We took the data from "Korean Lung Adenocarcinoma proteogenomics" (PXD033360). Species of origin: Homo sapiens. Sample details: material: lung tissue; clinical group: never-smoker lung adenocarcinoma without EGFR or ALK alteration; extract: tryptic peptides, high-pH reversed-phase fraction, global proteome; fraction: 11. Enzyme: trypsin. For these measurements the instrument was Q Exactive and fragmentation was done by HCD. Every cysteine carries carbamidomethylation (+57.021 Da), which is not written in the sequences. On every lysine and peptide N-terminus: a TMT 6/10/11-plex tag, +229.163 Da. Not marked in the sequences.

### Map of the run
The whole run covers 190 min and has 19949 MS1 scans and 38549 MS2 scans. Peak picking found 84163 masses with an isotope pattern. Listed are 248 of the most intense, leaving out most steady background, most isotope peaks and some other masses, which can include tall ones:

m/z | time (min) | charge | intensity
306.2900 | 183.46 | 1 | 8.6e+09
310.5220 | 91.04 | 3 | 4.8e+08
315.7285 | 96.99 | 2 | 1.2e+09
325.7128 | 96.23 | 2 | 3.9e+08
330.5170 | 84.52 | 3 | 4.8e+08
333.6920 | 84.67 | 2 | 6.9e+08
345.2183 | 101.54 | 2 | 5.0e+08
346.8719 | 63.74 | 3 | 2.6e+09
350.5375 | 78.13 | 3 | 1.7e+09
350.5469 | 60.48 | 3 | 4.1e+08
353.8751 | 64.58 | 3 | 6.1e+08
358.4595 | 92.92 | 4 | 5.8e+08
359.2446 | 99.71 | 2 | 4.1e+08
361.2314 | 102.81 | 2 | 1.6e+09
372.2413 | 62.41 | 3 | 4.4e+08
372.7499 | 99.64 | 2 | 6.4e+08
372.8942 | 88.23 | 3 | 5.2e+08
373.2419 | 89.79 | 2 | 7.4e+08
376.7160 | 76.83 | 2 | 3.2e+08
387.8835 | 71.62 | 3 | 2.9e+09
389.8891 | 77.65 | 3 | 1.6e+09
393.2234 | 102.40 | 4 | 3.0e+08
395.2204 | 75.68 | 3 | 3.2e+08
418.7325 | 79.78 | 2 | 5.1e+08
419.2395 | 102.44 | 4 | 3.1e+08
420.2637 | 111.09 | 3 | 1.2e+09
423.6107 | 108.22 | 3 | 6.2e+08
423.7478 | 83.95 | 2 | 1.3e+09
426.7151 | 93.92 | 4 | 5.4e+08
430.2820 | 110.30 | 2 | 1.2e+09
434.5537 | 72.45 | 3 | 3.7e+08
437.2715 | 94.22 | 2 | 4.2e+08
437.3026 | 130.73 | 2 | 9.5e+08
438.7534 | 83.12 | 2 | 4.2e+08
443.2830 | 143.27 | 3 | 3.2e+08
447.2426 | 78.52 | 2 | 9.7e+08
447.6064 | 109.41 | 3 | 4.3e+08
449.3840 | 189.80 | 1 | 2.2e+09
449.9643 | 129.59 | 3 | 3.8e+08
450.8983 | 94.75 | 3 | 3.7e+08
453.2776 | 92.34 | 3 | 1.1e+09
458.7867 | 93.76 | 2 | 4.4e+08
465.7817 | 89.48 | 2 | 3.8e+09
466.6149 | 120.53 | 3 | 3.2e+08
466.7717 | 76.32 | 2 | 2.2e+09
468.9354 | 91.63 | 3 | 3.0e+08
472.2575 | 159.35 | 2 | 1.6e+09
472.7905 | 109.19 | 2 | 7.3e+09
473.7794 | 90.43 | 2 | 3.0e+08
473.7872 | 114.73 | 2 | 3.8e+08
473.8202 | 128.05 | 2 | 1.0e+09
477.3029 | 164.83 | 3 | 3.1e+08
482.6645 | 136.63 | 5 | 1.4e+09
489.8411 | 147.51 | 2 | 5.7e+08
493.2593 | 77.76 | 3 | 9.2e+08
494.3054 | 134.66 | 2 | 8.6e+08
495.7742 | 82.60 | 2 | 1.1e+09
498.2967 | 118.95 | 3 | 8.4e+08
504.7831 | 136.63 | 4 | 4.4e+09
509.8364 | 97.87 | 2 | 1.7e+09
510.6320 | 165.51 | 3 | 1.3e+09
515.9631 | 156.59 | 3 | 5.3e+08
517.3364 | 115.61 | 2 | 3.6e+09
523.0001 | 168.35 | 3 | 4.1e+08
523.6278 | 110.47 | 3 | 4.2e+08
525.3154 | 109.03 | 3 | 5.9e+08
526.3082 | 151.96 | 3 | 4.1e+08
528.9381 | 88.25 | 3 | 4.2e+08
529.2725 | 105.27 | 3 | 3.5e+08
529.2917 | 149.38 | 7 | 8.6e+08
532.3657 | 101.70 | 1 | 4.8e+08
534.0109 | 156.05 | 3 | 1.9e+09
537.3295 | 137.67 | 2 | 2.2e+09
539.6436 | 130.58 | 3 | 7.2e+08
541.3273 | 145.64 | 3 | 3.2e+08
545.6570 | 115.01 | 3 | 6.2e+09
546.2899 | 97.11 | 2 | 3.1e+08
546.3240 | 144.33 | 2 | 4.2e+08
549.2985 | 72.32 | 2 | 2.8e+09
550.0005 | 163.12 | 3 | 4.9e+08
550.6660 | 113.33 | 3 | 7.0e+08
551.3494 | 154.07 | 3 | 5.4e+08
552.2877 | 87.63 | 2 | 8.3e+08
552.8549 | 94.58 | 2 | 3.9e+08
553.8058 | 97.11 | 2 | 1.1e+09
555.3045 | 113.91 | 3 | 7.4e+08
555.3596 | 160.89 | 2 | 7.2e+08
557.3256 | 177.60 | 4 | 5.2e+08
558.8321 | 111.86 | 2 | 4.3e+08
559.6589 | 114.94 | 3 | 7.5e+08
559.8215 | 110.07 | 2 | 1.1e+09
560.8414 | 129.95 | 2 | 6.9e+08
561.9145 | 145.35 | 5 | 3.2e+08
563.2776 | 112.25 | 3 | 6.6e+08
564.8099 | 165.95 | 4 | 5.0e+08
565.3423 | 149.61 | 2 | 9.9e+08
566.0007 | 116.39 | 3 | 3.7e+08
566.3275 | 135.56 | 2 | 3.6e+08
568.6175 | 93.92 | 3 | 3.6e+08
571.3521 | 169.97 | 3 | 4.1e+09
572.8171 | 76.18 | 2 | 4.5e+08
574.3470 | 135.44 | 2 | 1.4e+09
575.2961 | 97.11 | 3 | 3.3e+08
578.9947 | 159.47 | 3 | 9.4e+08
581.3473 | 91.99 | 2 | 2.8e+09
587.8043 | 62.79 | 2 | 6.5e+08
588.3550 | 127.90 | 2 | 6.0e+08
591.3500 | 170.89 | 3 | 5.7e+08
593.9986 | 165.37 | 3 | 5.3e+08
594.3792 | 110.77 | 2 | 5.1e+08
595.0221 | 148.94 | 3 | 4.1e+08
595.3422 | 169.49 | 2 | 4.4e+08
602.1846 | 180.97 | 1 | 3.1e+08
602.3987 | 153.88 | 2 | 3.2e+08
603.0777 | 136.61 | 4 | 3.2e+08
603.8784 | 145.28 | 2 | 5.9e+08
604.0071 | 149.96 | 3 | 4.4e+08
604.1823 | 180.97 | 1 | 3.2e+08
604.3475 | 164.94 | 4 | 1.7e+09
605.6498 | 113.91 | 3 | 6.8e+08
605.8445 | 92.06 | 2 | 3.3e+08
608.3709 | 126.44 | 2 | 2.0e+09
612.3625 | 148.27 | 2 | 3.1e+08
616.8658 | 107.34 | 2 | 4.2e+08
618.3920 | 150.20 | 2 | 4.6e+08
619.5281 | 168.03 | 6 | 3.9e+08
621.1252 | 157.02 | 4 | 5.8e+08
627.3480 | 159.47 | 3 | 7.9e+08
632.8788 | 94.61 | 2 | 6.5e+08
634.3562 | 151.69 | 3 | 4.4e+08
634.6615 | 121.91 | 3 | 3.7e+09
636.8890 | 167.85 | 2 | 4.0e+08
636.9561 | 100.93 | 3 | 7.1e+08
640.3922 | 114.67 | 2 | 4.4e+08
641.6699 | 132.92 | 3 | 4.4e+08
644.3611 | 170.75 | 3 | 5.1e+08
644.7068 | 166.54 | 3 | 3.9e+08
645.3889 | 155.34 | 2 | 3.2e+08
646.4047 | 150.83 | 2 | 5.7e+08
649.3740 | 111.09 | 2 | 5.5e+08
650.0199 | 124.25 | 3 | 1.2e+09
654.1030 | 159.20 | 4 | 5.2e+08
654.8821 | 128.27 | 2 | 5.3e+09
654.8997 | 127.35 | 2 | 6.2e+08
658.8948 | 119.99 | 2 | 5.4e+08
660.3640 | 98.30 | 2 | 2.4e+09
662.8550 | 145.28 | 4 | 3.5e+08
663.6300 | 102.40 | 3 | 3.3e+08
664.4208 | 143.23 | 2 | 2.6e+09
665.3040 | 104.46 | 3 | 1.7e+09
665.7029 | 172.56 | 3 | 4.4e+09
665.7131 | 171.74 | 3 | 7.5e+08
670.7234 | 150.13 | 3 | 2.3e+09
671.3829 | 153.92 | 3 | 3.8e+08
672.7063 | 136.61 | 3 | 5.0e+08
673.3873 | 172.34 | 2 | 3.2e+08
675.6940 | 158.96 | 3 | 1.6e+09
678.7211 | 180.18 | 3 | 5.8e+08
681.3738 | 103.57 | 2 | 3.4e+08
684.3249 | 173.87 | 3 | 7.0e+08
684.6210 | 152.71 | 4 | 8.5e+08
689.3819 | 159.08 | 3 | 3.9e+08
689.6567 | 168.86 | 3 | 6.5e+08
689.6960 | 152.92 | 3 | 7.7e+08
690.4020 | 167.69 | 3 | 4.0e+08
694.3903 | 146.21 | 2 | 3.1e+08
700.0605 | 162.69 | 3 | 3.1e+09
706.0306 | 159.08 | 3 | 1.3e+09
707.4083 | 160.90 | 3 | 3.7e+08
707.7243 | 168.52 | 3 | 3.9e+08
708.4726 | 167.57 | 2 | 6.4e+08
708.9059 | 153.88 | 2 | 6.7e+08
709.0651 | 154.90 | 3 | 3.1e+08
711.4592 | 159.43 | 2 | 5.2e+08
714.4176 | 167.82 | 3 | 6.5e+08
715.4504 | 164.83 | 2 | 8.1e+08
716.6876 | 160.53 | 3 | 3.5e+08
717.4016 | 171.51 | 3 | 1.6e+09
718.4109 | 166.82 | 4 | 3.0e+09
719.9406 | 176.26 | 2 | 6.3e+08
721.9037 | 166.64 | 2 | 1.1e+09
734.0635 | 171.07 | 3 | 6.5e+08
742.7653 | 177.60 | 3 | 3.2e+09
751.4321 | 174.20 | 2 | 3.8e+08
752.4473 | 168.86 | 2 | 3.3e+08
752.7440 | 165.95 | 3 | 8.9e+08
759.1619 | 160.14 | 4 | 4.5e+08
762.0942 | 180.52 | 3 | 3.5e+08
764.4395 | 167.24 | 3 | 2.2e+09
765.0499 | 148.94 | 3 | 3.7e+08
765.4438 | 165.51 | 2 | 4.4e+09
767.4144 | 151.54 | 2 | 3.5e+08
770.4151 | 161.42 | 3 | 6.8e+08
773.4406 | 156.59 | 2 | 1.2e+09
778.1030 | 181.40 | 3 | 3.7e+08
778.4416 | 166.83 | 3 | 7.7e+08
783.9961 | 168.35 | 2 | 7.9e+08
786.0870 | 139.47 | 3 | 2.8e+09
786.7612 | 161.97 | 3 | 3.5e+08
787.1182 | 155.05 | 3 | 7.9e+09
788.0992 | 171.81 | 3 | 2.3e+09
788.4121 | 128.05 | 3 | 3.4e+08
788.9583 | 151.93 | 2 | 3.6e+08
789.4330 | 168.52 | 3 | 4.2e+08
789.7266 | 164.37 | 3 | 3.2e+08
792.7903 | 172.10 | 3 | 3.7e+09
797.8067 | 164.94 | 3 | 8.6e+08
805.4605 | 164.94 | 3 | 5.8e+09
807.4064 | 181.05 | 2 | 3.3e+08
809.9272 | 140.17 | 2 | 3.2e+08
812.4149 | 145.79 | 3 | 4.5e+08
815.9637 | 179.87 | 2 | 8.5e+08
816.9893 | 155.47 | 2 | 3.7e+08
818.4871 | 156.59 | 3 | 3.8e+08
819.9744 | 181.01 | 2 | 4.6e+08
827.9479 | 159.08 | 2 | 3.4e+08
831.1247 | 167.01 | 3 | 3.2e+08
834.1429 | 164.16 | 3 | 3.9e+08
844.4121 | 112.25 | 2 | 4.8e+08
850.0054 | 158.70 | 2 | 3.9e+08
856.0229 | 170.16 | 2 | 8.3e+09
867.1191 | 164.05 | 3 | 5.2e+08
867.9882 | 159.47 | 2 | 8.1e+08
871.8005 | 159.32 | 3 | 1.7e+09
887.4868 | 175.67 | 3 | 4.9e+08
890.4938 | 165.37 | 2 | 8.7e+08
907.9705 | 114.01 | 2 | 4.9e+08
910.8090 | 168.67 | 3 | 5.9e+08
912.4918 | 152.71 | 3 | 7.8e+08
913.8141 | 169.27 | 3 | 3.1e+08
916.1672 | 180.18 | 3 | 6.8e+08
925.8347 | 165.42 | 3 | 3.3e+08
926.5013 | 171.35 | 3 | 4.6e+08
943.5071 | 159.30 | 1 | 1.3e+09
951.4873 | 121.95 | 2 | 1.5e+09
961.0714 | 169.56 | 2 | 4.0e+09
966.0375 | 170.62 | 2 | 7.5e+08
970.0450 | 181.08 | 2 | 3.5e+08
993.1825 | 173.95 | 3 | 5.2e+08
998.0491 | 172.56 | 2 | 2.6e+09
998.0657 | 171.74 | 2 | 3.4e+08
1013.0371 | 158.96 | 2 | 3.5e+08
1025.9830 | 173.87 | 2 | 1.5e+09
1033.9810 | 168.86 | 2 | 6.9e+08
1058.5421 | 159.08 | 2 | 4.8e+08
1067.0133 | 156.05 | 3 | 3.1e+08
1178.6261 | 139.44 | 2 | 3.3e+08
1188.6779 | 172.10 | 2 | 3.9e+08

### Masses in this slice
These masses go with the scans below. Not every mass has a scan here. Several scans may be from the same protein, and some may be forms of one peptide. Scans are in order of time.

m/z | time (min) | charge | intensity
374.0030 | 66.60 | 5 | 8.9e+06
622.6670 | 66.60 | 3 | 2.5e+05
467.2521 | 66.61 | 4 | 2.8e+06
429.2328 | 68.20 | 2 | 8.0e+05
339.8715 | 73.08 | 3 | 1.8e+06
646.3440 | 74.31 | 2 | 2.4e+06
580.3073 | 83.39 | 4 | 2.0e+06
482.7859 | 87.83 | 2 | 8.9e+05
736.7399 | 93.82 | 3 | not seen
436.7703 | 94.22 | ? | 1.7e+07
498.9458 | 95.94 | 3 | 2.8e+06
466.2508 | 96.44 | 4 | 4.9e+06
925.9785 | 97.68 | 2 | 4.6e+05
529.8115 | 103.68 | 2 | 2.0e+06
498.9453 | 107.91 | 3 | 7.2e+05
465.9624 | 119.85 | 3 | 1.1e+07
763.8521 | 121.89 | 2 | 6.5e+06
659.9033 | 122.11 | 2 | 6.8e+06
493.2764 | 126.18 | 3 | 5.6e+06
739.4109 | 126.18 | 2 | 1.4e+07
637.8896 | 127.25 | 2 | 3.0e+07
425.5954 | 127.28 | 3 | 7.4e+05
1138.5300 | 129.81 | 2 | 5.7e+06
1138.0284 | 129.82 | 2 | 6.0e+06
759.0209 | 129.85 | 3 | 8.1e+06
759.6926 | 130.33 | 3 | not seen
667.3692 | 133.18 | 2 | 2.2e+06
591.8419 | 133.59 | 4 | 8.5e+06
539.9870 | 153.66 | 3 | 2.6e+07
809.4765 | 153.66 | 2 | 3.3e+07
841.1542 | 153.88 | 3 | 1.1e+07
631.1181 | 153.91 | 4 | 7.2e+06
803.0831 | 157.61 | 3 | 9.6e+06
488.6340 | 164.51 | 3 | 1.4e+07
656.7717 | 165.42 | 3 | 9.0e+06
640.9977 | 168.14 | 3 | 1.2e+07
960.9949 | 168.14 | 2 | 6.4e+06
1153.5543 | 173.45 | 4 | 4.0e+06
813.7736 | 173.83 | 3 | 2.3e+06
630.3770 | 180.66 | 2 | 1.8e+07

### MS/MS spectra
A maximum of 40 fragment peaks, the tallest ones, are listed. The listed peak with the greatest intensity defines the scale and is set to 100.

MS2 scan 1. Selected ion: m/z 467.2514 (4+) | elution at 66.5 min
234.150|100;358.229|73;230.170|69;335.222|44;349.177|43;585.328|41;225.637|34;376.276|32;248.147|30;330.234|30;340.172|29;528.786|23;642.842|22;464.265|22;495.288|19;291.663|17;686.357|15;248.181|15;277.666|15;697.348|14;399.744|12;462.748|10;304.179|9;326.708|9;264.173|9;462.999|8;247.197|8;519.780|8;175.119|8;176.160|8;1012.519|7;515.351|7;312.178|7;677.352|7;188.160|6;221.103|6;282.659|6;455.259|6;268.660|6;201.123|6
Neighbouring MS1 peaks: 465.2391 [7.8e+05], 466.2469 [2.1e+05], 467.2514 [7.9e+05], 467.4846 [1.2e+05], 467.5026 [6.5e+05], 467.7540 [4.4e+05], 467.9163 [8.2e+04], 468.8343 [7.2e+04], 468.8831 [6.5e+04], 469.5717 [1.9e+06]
Fragment annotation: tag ion 230.170; b2 2+ 248.147; b3-H2O 2+ 282.659; b3 2+ 291.663; y3-NH3 2+ 326.708; a1 330.234; y3 2+ 335.222; b4-H2O 2+ 340.172; b4 2+ 349.177; b1 358.229; y1 376.276; y4 2+ 399.744; y5-H2O 2+ 455.259; prec-H2O 4+ 462.748; prec-NH3 4+ 462.999; y5 2+ 464.265; b2 495.288; y2-NH3 515.351; y6-H2O 2+ 519.780; y6 2+ 528.786; y7 2+ 585.328; y8 2+ 642.842; y9-H2O 2+ 677.352; y9 2+ 686.357; b4 697.348
Putative IDs:
* QHSDLEEEHRK [secure]

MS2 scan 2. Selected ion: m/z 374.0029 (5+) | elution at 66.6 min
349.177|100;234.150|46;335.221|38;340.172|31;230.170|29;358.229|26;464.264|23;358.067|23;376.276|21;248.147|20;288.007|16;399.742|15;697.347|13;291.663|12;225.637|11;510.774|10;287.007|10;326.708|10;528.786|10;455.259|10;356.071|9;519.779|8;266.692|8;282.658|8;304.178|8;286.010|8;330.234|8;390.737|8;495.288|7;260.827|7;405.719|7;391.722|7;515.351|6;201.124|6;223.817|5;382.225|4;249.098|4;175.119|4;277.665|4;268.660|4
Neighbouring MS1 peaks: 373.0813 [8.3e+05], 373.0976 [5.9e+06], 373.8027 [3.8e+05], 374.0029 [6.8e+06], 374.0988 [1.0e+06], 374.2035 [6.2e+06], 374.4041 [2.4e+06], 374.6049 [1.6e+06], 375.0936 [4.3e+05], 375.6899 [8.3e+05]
Same neutral mass as scan 1, at another charge and at about the same time. Recurring here: that scan's b3 2+, b4, b4 2+, y1, y3 2+, y4 2+, y5 2+ and y6 2+.
Fragment annotation: y3 3+ 223.817; tag ion 230.170; b2 2+ 248.147; y2 2+ 266.692; b3-H2O 2+ 282.658; b3 2+ 291.663; y3-NH3 2+ 326.708; a1 330.234; y3 2+ 335.221; b4-H2O 2+ 340.172; b4 2+ 349.177; b1 358.229; y1 376.276; y4-H2O 2+ 390.737; y4 2+ 399.742; b5 2+ 405.719; y5-H2O 2+ 455.259; y5 2+ 464.264; b2 495.288; y2-NH3 515.351; y6-H2O 2+ 519.779; y6 2+ 528.786; b4 697.347
Putative IDs:
* QHSDLEEEHRK [secure]

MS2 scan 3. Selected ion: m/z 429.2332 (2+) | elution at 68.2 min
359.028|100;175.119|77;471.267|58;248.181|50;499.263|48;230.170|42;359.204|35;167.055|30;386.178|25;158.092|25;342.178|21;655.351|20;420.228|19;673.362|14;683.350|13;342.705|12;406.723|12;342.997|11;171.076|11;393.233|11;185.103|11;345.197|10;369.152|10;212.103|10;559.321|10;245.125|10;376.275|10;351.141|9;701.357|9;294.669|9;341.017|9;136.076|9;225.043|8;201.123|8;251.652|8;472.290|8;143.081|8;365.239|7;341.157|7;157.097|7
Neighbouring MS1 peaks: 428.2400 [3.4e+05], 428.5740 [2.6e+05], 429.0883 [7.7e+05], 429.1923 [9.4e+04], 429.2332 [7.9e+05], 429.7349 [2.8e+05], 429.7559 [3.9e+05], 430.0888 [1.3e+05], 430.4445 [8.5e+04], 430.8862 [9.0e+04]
Fragment annotation: none made
Putative IDs: unknown

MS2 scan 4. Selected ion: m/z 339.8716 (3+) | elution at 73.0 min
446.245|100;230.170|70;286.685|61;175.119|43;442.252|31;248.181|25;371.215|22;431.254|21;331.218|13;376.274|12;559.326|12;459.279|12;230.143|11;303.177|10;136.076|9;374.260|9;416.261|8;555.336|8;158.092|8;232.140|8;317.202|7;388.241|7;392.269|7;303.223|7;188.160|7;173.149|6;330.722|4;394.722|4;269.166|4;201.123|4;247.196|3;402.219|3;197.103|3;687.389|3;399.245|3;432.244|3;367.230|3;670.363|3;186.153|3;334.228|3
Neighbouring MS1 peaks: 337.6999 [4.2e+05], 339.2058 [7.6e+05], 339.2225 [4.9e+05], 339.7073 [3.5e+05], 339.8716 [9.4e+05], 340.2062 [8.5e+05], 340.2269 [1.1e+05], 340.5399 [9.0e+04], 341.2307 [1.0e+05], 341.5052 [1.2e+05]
Fragment annotation: y1-NH3 158.092; y1 175.119; y4 2+ 230.143; tag ion 230.170; y5 2+ 286.685; a1 303.223; b1 331.218; y3-NH3 371.215; y3 388.241; y4-NH3 442.252; b2 446.245; y4 459.279; y5-NH3 555.336; b3 559.326; y6-NH3 670.363; b5 687.389
Putative IDs:
* TDLAGRR [secure]

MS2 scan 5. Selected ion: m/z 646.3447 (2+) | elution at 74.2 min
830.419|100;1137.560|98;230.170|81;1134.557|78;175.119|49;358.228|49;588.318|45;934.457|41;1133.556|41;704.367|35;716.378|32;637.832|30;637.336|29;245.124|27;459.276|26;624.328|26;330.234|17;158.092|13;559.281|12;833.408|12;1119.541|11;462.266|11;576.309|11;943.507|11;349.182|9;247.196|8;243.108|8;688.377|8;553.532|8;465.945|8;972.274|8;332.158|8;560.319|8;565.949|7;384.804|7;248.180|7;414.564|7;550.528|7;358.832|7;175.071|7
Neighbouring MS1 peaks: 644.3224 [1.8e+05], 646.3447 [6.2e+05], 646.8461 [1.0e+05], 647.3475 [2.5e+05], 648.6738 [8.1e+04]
Fragment annotation: y1-NH3 158.092; internal SS 175.071; y1 175.119; tag ion 230.170; internal QN 243.108; y2-NH3 245.124; a1 330.234; y3-NH3 332.158; y3 349.182; b1 358.228; b2 459.276; y4 462.266; y5-NH3 559.281; a3 560.319; y5 576.309; b3 588.318; prec-H2O 2+ 637.336; prec-NH3 2+ 637.832; a4 688.377; y6 704.367; b4 716.378; b5 830.419; y7 833.408; y8 934.457; b6 943.507
Putative IDs:
* QTEQNISSR [secure]

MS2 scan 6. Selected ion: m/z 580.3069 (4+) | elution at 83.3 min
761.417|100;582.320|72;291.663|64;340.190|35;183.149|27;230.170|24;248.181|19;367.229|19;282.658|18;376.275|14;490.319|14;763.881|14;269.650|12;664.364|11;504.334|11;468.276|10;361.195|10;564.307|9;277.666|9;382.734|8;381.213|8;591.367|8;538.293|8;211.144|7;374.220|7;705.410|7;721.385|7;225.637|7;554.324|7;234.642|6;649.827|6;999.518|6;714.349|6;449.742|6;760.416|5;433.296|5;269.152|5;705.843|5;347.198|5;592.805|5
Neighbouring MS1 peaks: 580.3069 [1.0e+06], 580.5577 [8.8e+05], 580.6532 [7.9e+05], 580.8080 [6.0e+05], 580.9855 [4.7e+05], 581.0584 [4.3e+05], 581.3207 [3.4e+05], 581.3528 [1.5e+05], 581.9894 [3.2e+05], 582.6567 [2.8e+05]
Fragment annotation: internal PI-CO 183.149; internal PI 211.144; b2-H2O 2+ 225.637; tag ion 230.170; b2 2+ 234.642; b3-H2O 2+ 282.658; b3 2+ 291.663; b4 2+ 340.190; b1 367.229; y1 376.275; y4 2+ 381.213; y5 2+ 449.742; b2 468.276; y2 504.334; a3 554.324; b3-H2O 564.307; b3 582.320; y8 2+ 592.805; y9 2+ 649.827; y3 664.364; y10 2+ 714.349; y4 761.417; y11 2+ 763.881; y6 999.518
Putative IDs:
* HTNPIVENGQTHPCQK [secure]

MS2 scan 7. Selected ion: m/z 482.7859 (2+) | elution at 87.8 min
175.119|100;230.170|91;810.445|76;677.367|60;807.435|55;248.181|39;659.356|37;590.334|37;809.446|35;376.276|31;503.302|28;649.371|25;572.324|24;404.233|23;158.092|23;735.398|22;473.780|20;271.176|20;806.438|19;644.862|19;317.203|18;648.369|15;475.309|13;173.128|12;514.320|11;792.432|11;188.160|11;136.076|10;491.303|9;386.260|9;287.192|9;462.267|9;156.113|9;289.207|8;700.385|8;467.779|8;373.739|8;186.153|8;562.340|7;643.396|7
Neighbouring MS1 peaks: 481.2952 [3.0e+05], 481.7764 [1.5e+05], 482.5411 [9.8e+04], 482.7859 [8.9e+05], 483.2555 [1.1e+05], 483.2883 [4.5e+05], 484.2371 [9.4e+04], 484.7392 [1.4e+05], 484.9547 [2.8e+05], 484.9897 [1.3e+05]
Fragment annotation: y1-NH3 158.092; y1 175.119; tag ion 230.170; y2-NH3 271.176; a1 289.207; b1 317.203; b2 404.233; y4 462.267; prec-H2O 2+ 473.780; a3 475.309; b3 503.302; a4 562.340; b4-H2O 572.324; b4 590.334; y6 648.369; a5 649.371; b5-H2O 659.356; b5 677.367
Putative IDs:
* SSVSSLR [secure]

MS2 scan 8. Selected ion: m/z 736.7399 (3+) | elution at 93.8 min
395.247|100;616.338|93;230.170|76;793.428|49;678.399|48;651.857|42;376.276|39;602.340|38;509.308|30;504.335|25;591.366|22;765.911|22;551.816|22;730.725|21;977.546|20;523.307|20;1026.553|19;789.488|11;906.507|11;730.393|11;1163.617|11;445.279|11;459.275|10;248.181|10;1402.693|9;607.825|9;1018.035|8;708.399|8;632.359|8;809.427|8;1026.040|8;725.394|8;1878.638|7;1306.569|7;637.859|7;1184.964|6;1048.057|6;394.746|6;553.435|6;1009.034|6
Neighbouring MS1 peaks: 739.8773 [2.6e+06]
Fragment annotation: tag ion 230.170; y1 376.276; b3 2+ 395.247; b4 2+ 459.275; y2 504.335; b5 2+ 523.307; b6 2+ 551.816; y3 591.366; b7-NH3 2+ 607.825; b7 2+ 616.338; b8 2+ 651.857; y4 678.399; b9 2+ 708.399; b10 2+ 765.911; b3 789.488; y5 793.428; b11 2+ 809.427; y6 906.507; y7 977.546; y9 1163.617; y11-NH3 1402.693
Putative IDs:
* KSDQQGEALDSSQK [secure]

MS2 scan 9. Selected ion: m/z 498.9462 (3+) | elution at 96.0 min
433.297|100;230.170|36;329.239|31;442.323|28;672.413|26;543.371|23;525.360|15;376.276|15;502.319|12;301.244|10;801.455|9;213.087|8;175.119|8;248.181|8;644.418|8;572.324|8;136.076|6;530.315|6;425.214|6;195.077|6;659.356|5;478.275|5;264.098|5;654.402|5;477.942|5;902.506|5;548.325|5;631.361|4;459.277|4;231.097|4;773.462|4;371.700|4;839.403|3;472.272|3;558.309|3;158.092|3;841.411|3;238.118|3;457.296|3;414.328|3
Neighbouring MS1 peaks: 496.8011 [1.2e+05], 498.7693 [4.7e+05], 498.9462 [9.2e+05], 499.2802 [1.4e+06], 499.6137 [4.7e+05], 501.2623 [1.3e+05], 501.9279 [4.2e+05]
Fragment annotation: internal TE-H2O 213.087; tag ion 230.170; internal TE 231.097; a1 301.244; b1 329.239; y1 376.276; a2 414.328; y2 433.297; b2 442.323; b3-H2O 525.360; y3-NH3 530.315; b3 543.371; a4 644.418; b4-H2O 654.402; b4 672.413; a5 773.462; b5 801.455
Putative IDs:
* VITEEM(ox)NGK [secure]

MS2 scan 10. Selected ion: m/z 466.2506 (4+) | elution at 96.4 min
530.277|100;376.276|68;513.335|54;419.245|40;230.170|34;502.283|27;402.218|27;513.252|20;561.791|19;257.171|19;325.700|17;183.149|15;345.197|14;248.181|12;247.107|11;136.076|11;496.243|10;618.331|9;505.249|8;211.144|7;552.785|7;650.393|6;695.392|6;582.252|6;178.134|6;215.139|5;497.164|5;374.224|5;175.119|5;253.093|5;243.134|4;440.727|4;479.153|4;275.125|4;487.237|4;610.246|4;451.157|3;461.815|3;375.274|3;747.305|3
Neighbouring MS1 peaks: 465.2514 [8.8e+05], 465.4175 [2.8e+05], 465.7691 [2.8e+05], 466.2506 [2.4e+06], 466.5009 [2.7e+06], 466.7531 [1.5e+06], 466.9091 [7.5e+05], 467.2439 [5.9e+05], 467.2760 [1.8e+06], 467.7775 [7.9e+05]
Fragment annotation: internal PL-CO 183.149; internal PL 211.144; internal LE-CO 215.139; tag ion 230.170; internal LE 243.134; internal DH 253.093; y2 2+ 257.171; internal HH 275.125; y3 2+ 325.700; b1 345.197; a2 374.224; y1 376.276; b2 402.218; y5 2+ 440.727; b11 3+ 496.243; internal EDDH 497.164; a3 502.283; y6 2+ 505.249; b3-NH3 513.252; y2 513.335; b3 530.277; y7-H2O 2+ 552.785; y7 2+ 561.791; y8 2+ 618.331; y3 650.393
Putative IDs:
* DGQPLLEDDHHK [secure]

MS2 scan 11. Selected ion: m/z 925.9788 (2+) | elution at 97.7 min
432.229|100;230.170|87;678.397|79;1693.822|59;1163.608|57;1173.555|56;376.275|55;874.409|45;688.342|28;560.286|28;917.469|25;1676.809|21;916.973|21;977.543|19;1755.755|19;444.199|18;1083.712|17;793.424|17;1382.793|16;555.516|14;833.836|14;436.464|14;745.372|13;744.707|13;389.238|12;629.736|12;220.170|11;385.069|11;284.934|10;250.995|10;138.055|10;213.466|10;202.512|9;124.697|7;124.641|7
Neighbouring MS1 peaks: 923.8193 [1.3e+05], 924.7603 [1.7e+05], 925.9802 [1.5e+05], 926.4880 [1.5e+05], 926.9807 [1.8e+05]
Compared with scan 8, this peptide measures about 357.25 Da lighter. Shared peaks include scan 8's y1, y4, y5, y7 and y9. Moved by the same mass: scan 8's b3 to 432.229 (b2 here).
Fragment annotation: tag ion 230.170; y1 376.275; b2 432.229; b3 560.286; y4 678.397; b4 688.342; b5 745.372; y5 793.424; b6 874.409; prec-H2O 2+ 916.973; prec-NH3 2+ 917.469; y7 977.543; y9 1163.608; b9 1173.555
Putative IDs:
* SDQQGEALDSSQK [secure]

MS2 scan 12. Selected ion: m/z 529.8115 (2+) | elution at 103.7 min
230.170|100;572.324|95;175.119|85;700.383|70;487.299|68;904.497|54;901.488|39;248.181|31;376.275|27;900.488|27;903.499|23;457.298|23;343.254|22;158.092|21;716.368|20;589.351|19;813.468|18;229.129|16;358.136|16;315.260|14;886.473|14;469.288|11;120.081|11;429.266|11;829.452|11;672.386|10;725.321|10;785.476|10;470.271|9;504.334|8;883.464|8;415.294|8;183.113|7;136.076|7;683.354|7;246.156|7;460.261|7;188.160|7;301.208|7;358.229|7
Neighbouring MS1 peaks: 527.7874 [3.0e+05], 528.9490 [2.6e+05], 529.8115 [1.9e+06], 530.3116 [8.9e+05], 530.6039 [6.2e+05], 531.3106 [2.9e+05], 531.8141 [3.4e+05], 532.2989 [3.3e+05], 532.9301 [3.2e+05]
Fragment annotation: y1-NH3 158.092; y1 175.119; y2-NH3 229.129; tag ion 230.170; y2 246.156; a1 315.260; b1 343.254; internal NDQ 358.136; b2 457.298; y4-H2O 469.288; y4-NH3 470.271; y4 487.299; b3 572.324; a4 672.386; b4-NH3 683.354; b4 700.383; y6 716.368; a5 785.476; b5 813.468
Putative IDs:
* INDQLAR [secure]

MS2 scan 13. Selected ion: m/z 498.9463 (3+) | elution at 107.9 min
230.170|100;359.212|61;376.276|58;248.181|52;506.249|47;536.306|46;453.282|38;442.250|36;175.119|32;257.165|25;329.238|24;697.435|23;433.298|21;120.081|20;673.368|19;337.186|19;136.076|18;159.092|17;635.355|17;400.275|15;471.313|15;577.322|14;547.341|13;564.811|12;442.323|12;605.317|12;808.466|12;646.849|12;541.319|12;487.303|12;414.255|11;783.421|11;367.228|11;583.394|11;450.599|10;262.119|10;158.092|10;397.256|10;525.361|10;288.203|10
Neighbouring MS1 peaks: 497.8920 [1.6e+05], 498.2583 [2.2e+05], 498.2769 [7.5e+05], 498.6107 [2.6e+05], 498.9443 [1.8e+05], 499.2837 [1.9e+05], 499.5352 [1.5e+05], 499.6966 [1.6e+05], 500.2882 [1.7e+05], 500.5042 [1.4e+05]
The same precursor as scan 9, but 12 min later. Shared peaks include scan 9's b1, b2, y1 and y2.
Fragment annotation: tag ion 230.170; b1 329.238; y1 376.276; y2 433.298; b2 442.323; b3-H2O 525.361; y3 547.341
Putative IDs:
* VITEEM(ox)NGK [secure]

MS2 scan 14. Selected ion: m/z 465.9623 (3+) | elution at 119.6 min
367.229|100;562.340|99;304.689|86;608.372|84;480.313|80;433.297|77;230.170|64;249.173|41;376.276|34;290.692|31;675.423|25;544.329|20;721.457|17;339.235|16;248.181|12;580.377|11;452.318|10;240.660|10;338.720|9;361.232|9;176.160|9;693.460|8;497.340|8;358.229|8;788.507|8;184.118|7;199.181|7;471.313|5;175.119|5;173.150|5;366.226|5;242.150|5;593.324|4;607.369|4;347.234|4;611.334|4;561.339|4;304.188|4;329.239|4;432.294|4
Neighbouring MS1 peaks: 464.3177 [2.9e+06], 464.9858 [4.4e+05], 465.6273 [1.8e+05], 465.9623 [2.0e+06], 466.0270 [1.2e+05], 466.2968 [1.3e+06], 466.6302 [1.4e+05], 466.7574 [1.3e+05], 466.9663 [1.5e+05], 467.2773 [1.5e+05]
Fragment annotation: b1 2+ 184.118; tag ion 230.170; b2 2+ 240.660; internal LQ 242.150; b3 2+ 304.689; a1 339.235; b4 2+ 361.232; b1 367.229; y1 376.276; y2 433.297; a2 452.318; b2 480.313; y3-H2O 544.329; y3 562.340; a3 580.377; b3 608.372; y4 675.423; a4 693.460; b4 721.457; y5 788.507
Putative IDs:
* HLQLIEGK [secure]

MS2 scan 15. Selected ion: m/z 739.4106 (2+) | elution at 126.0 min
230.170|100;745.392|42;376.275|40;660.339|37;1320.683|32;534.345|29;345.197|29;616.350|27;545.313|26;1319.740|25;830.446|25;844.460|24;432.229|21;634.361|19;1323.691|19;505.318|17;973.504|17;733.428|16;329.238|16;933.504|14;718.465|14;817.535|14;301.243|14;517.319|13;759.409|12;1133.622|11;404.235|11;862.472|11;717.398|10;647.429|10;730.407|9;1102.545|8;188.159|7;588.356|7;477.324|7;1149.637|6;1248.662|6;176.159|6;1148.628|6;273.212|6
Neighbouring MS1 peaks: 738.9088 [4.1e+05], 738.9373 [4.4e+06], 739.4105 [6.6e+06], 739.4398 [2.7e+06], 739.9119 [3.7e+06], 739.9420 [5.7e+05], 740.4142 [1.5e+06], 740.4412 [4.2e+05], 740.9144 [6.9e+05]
Fragment annotation: tag ion 230.170; b1 345.197; y1 376.275; a2 404.235; b2 432.229; y2 505.318; a3 517.319; b3 545.313; a4 588.356; b4 616.350; y3 634.361; a5 717.398; prec-H2O 2+ 730.407; y4 733.428; b5 745.392; b6 844.460; y5 862.472; y6 933.504; b7 973.504; b8 1102.545; y8 1133.622
Putative IDs:
* DSLAEVEEK [secure]

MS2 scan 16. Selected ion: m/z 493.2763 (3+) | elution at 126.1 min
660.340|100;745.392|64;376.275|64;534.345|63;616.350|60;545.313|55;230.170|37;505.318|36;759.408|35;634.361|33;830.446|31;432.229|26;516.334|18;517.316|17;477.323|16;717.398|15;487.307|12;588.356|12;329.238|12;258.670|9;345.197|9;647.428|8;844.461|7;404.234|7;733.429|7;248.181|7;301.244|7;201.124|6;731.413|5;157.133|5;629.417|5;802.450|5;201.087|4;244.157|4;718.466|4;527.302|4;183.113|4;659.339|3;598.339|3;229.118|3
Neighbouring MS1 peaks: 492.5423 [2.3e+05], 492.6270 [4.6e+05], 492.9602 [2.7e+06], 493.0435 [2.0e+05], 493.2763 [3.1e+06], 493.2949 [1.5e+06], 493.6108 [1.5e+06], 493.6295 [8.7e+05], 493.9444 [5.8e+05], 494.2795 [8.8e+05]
The same neutral mass as scan 15, in a different charge state and at about the same time. The peaks in common include scan 15's b3, b4, b5, b6, y1, y2, y3 and y4.
Fragment annotation: internal SL-H2O 183.113; internal AE 201.087; internal SL 201.124; internal EV 229.118; tag ion 230.170; y2-H2O 2+ 244.157; b1 345.197; y1 376.275; a2 404.234; b2 432.229; y2-H2O 487.307; y2 505.318; a3 517.316; b3-H2O 527.302; b3 545.313; a4 588.356; b4-H2O 598.339; b4 616.350; y3 634.361; a5 717.398; y4 733.429; b5 745.392; b6 844.461
Putative IDs:
* DSLAEVEEK [secure]
Probably mixed in: VSEDVAIGTK [z=3] - y2 477.323; y3 534.345; y4 647.428; b4 660.340; y5 718.466; b5 759.408; b6 830.446

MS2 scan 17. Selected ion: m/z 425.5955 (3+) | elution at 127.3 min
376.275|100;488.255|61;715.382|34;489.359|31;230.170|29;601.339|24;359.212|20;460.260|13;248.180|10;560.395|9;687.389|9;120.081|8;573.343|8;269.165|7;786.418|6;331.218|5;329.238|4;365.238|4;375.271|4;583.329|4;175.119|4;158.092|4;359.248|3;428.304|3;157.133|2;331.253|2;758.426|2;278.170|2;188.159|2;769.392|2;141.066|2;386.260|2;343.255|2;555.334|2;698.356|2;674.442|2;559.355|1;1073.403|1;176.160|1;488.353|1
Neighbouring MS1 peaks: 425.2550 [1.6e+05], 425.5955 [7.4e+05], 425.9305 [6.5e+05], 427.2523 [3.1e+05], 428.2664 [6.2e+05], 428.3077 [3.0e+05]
Fragment annotation: tag ion 230.170; a1 331.218; b1 359.212; y1-NH3 359.248; y1 376.275; a2 460.260; b2 488.255; y2 489.359; y3 560.395; a3 573.343; b3-H2O 583.329; b3 601.339; y4 674.442; a4 687.389; b4-NH3 698.356; b4 715.382; a5 758.426; b5-NH3 769.392; b5 786.418
Putative IDs:
* EELNALK [secure]

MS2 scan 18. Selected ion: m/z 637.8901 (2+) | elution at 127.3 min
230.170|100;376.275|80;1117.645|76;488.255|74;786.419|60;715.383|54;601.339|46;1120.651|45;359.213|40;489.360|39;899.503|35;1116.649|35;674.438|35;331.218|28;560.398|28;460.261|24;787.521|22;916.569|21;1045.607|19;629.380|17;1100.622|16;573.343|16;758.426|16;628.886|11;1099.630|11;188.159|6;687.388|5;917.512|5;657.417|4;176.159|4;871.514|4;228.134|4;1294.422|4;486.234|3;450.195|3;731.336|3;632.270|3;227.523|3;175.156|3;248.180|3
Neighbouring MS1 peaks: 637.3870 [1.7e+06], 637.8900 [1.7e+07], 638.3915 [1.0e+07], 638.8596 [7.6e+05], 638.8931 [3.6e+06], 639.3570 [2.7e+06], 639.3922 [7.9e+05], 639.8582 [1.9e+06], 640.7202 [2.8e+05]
The same neutral mass as scan 17, in a different charge state and at about the same time. Recurring here: that scan's b2, b3, b4, b5, y1, y2, y3 and y4.
Fragment annotation: internal LN 228.134; tag ion 230.170; a1 331.218; b1 359.213; y1 376.275; a2 460.261; b2 488.255; y2 489.360; y3 560.398; a3 573.343; b3 601.339; prec-H2O 2+ 628.886; prec-NH3 2+ 629.380; y4-NH3 657.417; y4 674.438; a4 687.388; b4 715.383; a5 758.426; b5 786.419; y5 787.521; a6 871.514; b6 899.503; y6 916.569
Putative IDs:
* EELNALK [secure]

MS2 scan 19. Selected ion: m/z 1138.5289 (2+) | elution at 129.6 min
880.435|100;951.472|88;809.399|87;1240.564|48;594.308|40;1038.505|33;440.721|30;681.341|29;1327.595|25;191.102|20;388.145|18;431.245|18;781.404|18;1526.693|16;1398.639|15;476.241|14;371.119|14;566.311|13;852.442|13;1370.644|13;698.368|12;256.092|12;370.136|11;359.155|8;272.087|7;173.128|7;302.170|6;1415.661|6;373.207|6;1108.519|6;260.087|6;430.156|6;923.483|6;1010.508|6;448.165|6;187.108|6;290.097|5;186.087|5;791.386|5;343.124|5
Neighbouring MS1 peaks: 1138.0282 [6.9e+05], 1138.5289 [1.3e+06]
Fragment annotation: internal QG 186.087; internal VS 187.108; y2 191.102; internal GSD 260.087; internal SSN(deam)-H2O 272.087; internal SSN(deam) 290.097; internal SLT 302.170; internal GSDV 359.155; y4-H2O 373.207; internal QGSD 388.145; b3 431.245; a4 566.311; b4 594.308; b5 681.341; a6 781.404; b6-H2O 791.386; b6 809.399; a7 852.442; b7 880.435; a8 923.483; b8 951.472; a9 1010.508; b9 1038.505; b10-NH3 1108.519; b11 1240.564; b12 1327.595; a13 1370.644; b13 1398.639; b14 1526.693
Putative IDs:
* GGSYSQAASSN(deam)SAQGSDVSLTA at M+1 [probable]

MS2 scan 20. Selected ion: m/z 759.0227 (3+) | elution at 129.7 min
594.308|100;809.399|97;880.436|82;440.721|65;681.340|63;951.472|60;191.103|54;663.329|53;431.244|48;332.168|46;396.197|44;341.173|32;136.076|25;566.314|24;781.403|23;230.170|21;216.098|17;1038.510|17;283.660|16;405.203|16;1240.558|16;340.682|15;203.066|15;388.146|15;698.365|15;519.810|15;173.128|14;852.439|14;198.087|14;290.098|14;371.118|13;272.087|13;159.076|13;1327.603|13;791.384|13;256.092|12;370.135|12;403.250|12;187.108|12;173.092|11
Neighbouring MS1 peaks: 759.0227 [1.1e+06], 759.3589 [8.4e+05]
Fragment annotation: immonium Y 136.076; internal AS 159.076; y2-H2O 173.092; internal VS 187.108; y2 191.103; internal SQ-H2O 198.087; internal SN(deam) 203.066; internal SQ 216.098; tag ion 230.170; internal SSN(deam)-H2O 272.087; internal SSN(deam) 290.098; internal QGSD 388.146; a3 403.250; b3 431.244; a4 566.314; b4 594.308; b5-H2O 663.329; b5 681.340; a6 781.403; b6-H2O 791.384; b6 809.399; a7 852.439; b7 880.436; b8 951.472; b9 1038.510; b11 1240.558; b12 1327.603
Putative IDs:
* GGSYSQAASSN(deam)SAQGSDVSLTA [probable]

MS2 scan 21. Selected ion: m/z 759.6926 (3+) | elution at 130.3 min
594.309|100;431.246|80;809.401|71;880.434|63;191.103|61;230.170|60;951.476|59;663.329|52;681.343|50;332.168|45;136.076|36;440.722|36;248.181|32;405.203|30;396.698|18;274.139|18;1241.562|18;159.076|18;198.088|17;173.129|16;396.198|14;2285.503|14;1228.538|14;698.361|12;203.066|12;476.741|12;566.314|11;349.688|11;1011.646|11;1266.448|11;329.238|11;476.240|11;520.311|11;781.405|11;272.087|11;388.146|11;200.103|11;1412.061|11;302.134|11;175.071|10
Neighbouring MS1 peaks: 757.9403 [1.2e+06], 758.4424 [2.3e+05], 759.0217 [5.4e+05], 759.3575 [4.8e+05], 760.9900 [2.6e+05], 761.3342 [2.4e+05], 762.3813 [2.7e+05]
Fragment annotation: immonium Y 136.076; internal AS 159.076; internal SS 175.071; y2 191.103; internal QA 200.103; internal SN(deam) 203.066; tag ion 230.170; internal SDV 302.134; internal QGSD 388.146; b3 431.246; a4 566.314; b4 594.309; b5-H2O 663.329; b5 681.343; a6 781.405; b6 809.401; b7 880.434; b8 951.476
Putative IDs:
* GGSYSQAASSN(deam)SAQGSDVSLTA at M+2 [favoured]
* GGSYSQAASSNSAQ(deam)GSDVSLTA at M+2 [outside chance]
* GGSYSQAASSNSAQGSDVSLTA at M+3 [outside chance]

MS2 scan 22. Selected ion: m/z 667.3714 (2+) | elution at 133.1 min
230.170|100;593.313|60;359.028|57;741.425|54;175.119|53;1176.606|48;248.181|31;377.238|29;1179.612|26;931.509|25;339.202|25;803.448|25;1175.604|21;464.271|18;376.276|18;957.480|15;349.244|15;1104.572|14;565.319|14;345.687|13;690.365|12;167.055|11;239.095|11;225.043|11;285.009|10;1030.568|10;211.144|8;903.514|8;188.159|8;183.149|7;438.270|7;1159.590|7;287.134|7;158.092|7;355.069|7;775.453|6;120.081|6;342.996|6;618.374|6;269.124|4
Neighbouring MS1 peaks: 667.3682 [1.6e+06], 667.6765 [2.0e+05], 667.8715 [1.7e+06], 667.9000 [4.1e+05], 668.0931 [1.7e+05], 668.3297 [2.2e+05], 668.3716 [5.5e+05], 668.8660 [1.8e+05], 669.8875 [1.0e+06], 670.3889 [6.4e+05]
Fragment annotation: immonium F 120.081; y1-NH3 158.092; y1 175.119; internal PL-CO 183.149; internal PL 211.144; tag ion 230.170; y2-NH3 287.134; internal PLQ 339.202; a1 349.244; b1 377.238; internal PLQV 438.270; b2 464.271; a3 565.319; b3 593.313; b4 690.365; y6 741.425; a5 775.453; b5 803.448; a6 903.514; b6 931.509; b7 1030.568
Putative IDs:
* FSEPLQVER [secure]

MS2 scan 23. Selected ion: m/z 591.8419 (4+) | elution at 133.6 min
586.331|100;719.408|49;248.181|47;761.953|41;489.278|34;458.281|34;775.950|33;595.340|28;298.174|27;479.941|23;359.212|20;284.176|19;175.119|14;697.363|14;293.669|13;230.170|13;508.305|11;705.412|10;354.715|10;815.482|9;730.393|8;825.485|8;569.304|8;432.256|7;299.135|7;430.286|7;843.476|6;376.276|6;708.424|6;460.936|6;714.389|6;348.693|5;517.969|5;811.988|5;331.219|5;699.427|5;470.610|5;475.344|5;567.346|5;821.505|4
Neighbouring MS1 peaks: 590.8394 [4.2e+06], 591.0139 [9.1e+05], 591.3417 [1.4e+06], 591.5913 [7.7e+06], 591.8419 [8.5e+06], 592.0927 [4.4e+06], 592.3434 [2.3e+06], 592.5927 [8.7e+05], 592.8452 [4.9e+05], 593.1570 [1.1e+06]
Fragment annotation: none made
Putative IDs: none found

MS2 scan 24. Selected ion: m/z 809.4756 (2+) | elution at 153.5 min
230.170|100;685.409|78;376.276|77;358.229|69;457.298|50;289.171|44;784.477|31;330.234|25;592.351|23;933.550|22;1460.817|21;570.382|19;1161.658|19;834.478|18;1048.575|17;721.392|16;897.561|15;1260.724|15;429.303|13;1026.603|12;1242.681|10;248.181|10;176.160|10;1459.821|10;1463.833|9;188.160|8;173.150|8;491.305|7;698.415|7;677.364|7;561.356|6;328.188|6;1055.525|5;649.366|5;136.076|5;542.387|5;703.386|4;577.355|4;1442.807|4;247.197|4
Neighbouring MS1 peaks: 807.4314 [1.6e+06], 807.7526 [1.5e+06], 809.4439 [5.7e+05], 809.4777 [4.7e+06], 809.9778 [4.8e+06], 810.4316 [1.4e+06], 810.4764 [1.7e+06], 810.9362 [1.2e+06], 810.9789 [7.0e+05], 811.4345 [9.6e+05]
Fragment annotation: tag ion 230.170; internal VID 328.188; a1 330.234; b1 358.229; y1 376.276; a2 429.303; b2 457.298; y2 491.305; a3 542.387; b3 570.382; y3 592.351; b4 685.409; y4-H2O 703.386; y4 721.392; b5 784.477; y5 834.478; b6 897.561; y6 933.550; b7 1026.603; y7 1048.575; y8 1161.658; b9 1242.681; y9 1260.724
Putative IDs:
* QVIDVLETDK [secure]

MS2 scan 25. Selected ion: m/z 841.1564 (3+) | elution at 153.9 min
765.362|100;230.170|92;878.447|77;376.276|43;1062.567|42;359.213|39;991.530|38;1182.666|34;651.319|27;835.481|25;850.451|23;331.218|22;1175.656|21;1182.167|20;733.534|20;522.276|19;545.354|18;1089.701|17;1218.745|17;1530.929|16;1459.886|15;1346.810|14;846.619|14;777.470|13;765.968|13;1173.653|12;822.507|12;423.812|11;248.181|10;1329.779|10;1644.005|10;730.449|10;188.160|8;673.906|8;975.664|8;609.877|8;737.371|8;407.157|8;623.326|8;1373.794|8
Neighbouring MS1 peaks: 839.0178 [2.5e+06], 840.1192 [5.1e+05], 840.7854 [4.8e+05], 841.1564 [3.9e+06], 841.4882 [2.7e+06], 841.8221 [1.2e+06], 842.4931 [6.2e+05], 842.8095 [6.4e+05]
Fragment annotation: tag ion 230.170; a1 331.218; b1 359.213; y1 376.276; internal YEN 407.157; y3 2+ 423.812; b2 522.276; y5 2+ 545.354; y6 2+ 609.877; a3 623.326; b3 651.319; y7 2+ 673.906; y8 2+ 730.449; y2 733.534; a4 737.371; b4 765.362; y9 2+ 765.968; y10 2+ 822.507; prec-NH3 3+ 835.481; y3 846.619; a5 850.451; b5 878.447; y4 975.664; b6 991.530; b7 1062.567; y5 1089.701; b8 1175.656; y6 1218.745; y7-NH3 1329.779; y7 1346.810; y8 1459.886; y9 1530.929; y10 1644.005
Putative IDs:
* EYENIIALQENELKK [secure]

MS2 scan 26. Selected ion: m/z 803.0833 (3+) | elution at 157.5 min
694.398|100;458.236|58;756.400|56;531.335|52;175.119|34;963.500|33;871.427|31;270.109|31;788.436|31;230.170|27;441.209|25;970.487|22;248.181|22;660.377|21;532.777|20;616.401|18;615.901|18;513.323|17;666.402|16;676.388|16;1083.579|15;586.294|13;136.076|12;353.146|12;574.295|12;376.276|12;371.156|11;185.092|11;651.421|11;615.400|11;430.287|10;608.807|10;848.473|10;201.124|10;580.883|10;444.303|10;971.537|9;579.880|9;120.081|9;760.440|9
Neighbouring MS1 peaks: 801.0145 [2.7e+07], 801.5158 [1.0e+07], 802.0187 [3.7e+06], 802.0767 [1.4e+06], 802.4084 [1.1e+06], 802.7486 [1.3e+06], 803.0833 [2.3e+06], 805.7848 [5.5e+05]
Fragment annotation: immonium Y 136.076; y1 175.119; tag ion 230.170; internal PGD 270.109; internal PGDT 371.156; b2 430.287; y4-NH3 441.209; y4 458.236; b3-H2O 513.323; b3 531.335; y5 586.294; a4 666.402; b4-H2O 676.388; b4 694.398; y7 756.400; b6 848.473; y8 871.427; b7 963.500; y10 1083.579
Putative IDs:
* SLTYPGDTTSALVDGLQPGER at M+1 [secure]

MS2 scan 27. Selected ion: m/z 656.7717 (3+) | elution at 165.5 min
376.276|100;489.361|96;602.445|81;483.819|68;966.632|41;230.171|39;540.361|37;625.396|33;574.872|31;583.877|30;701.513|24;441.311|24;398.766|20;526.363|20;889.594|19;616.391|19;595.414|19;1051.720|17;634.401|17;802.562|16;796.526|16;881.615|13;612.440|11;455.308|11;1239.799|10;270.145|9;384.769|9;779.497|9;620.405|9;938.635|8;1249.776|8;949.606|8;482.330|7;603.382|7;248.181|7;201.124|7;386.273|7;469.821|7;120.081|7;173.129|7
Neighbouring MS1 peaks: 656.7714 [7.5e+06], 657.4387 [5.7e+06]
Fragment annotation: internal SI-CO 173.129; internal SI 201.124; tag ion 230.171; y1 376.276; b1 386.273; b5 2+ 398.766; b6 2+ 455.308; b2-NH3 482.330; b7 2+ 483.819; y2 489.361; b8 2+ 540.361; b9-H2O 2+ 574.872; b9 2+ 583.877; b3-NH3 595.414; y3 602.445; b3 612.440; b10-H2O 2+ 625.396; b10 2+ 634.401; y4 701.513; b5-NH3 779.497; b5 796.526; y5 802.562; y6 889.594; a7 938.635; b7-NH3 949.606; b7 966.632; b10-H2O 1249.776
Putative IDs:
* RLLPSIGLSTVLLK [secure]

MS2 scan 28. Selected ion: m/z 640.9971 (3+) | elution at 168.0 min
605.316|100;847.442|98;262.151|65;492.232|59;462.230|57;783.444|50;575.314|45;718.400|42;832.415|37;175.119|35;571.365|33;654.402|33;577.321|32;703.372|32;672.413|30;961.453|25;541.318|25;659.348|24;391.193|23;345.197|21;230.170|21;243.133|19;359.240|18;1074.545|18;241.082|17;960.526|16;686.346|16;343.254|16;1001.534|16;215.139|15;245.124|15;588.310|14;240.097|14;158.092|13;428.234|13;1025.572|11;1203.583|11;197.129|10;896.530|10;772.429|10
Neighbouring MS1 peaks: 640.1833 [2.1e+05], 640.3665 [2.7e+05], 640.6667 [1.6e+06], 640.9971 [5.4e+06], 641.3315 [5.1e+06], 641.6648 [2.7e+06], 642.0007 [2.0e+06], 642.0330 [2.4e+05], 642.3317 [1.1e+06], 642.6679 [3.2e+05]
Fragment annotation: y1-NH3 158.092; y1 175.119; internal LE-CO 215.139; tag ion 230.170; internal LE 243.133; y2-NH3 245.124; y2 262.151; b1 345.197; y3 391.193; b2-CH4SO 428.234; y4 462.230; b2 492.232; b3-CH4SO 541.318; y5 575.314; a3 577.321; b3 605.316; b4-CH4SO 654.402; y6-NH3 686.346; y6 703.372; b4 718.400; b5-CH4SO 783.444; y7 832.415; b5 847.442; b6-CH4SO 896.530; b6 960.526; y8 961.453; b7-CH4SO 1025.572; y9 1074.545; y10 1203.583
Putative IDs:
* DM(ox)LLELEEQLAESR [secure]

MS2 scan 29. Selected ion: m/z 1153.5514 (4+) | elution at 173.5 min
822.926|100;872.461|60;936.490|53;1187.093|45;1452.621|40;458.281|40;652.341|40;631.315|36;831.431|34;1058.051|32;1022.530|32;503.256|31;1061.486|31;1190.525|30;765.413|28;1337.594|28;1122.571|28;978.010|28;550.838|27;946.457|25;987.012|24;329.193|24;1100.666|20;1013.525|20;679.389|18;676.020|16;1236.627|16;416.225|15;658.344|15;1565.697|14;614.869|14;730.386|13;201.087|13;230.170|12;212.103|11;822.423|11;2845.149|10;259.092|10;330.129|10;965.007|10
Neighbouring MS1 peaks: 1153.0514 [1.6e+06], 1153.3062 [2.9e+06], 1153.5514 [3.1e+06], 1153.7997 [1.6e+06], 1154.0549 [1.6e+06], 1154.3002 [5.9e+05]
Fragment annotation: internal AE 201.087; tag ion 230.170; internal EE 259.092; y3 329.193; internal DDV 330.129; y4 416.225; b2 458.281; y5 503.256; b6 2+ 550.838; b7 2+ 614.869; y6 631.315; b8 2+ 679.389; y7 730.386; b10 2+ 765.413; b11 2+ 822.926; y8 831.431; b12 2+ 872.461; b13 2+ 936.490; y9 946.457; b14-H2O 2+ 978.010; b14 2+ 987.012; b15-H2O 2+ 1013.525; b15 2+ 1022.530; b16 2+ 1058.051; y10 1061.486; b6 1100.666; b17 2+ 1122.571; b18 2+ 1187.093; y11 1190.525; b19 2+ 1236.627; y12 1337.594; y13 1452.621; y14 1565.697
Putative IDs:
* LDGKLDQEGDDVQTAAEEVLADGDTLDFEDDTVQSSGPR at M+2 [secure]

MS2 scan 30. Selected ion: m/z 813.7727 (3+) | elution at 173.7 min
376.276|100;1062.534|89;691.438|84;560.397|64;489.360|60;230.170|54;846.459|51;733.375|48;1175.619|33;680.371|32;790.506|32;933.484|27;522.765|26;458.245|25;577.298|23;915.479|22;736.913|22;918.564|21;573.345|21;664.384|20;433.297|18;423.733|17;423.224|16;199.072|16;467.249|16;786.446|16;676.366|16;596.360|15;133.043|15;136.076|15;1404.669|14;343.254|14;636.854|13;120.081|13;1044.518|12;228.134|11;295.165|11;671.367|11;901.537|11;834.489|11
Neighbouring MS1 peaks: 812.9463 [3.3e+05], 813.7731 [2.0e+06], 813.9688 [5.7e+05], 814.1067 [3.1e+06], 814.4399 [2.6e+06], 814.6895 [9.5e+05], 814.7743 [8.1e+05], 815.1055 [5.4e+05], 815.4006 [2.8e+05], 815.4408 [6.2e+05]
Fragment annotation: immonium C(cam) 133.043; internal VQ 228.134; tag ion 230.170; b1 343.254; y1 376.276; internal VQVM 458.245; y2 489.360; y3 560.397; b3 573.345; y4 691.438; b4 733.375; y5 790.506; b5 846.459; y6-NH3 901.537; b6-H2O 915.479; y6 918.564; b6 933.484; b7-H2O 1044.518; b7 1062.534; b8 1175.619; b10-H2O 1404.669
Putative IDs:
* ITECLSELCSVQVMALK [secure]

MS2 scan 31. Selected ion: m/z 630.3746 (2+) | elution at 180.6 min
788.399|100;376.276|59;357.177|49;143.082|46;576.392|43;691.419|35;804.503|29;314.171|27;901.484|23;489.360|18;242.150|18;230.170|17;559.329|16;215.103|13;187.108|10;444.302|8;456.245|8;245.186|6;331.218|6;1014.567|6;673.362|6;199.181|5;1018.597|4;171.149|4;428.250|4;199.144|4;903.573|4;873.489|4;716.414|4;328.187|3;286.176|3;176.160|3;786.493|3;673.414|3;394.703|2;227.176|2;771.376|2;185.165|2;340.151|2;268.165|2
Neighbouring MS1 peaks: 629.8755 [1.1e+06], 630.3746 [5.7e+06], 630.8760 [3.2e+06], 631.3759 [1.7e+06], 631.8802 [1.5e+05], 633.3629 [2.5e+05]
Fragment annotation: tag ion 230.170; b1 331.218; y1 376.276; y2 489.360; y3 576.392; y4-H2O 673.414; y4 691.419
Putative IDs:
* THTDSIK [secure]

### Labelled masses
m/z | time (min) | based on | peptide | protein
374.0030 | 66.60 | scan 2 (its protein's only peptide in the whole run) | QHSDLEEEHRK | GOLIM4 (rests on one peptide)
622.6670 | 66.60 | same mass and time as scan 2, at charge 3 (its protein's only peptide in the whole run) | QHSDLEEEHRK | GOLIM4 (rests on one peptide)
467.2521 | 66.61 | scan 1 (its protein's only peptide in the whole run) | QHSDLEEEHRK | GOLIM4 (rests on one peptide)
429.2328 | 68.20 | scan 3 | no label | -
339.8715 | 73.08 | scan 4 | TDLAGRR | IFT27
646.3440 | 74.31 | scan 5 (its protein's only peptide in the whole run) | QTEQNISSR | LRSAM1 (rests on one peptide)
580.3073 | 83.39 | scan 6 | HTNPIVENGQTHPCQK | TNPO3
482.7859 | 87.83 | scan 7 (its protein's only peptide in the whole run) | SSVSSLR | RHBDD3 (rests on one peptide)
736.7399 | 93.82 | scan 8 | KSDQQGEALDSSQK | LRRFIP1
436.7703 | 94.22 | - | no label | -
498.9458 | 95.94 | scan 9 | VITEEM(ox)NGK | EPB41L2
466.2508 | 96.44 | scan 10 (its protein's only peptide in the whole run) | DGQPLLEDDHHK | HMCN1 (rests on one peptide)
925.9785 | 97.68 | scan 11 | SDQQGEALDSSQK | LRRFIP1
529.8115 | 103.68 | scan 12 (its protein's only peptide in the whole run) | INDQLAR | DCP2 (rests on one peptide)
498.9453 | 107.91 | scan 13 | VITEEM(ox)NGK | EPB41L2
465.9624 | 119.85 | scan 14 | HLQLIEGK | EPB41L2
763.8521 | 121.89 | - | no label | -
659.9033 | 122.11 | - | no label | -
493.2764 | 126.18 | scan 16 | DSLAEVEEK | LRRFIP1
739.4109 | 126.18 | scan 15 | DSLAEVEEK | LRRFIP1
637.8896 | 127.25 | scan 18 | EELNALK | LRRFIP1
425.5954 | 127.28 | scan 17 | EELNALK | LRRFIP1
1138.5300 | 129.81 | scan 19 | GGSYSQAASSN(deam)SAQGSDVSLTA at M+1 | HLA-H
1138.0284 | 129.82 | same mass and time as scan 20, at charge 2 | GGSYSQAASSN(deam)SAQGSDVSLTA | HLA-H
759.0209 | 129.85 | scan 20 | GGSYSQAASSN(deam)SAQGSDVSLTA | HLA-H
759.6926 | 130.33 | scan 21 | GGSYSQAASSN(deam)SAQGSDVSLTA at M+2 (uncertain) | HLA-H
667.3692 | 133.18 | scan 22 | FSEPLQVER | SAMD9
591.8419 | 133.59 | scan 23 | no label | -
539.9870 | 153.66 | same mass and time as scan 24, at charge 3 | QVIDVLETDK | NUCB2
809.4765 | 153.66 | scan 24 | QVIDVLETDK | NUCB2
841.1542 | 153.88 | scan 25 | EYENIIALQENELKK | NUCB2
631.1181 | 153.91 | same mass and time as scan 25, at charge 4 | EYENIIALQENELKK | NUCB2
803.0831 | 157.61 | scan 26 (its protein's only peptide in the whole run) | SLTYPGDTTSALVDGLQPGER at M+1 | FNDC1 (rests on one peptide)
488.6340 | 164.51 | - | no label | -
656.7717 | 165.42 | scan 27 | RLLPSIGLSTVLLK | SAMD9
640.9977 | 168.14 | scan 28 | DM(ox)LLELEEQLAESR | LRRFIP1
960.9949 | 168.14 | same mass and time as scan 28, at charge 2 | DM(ox)LLELEEQLAESR | LRRFIP1
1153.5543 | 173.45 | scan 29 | LDGKLDQEGDDVQTAAEEVLADGDTLDFEDDTVQSSGPR at M+2 | LRRFIP1
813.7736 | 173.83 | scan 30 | ITECLSELCSVQVMALK | TNPO3
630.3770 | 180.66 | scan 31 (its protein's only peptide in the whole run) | THTDSIK | EIF4E2 (rests on one peptide)

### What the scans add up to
- Scans 6 and 30: 2 peptides of Transportin-3 (TNPO3, Q9Y5L0). These scans cover residues 577-593 and 621-636 of its 923 residues.
- Scans 8, 11, 15, 16, 17, 18, 28 and 29: 6 peptides of Leucine-rich repeat flightless-interacting protein 1 (LRRFIP1, Q32MZ4). These scans cover residues 162-170, 197-210, 283-289, 554-567 and 652-690 of its 808 residues.
- Scans 9, 13 and 14: 2 peptides of Band 4.1-like protein 2 (EPB41L2, O43491). These scans cover residues 604-611 and 704-712 of its 1005 residues.
- Scans 22 and 27: 2 peptides of Sterile alpha motif domain-containing protein 9 (SAMD9, Q5K651). These scans cover residues 630-643 and 1323-1331 of its 1589 residues.
- Scans 24 and 25: 2 peptides of Nucleobindin-2 (NUCB2, P80303). These scans cover residues 60-69 and 349-363 of its 420 residues.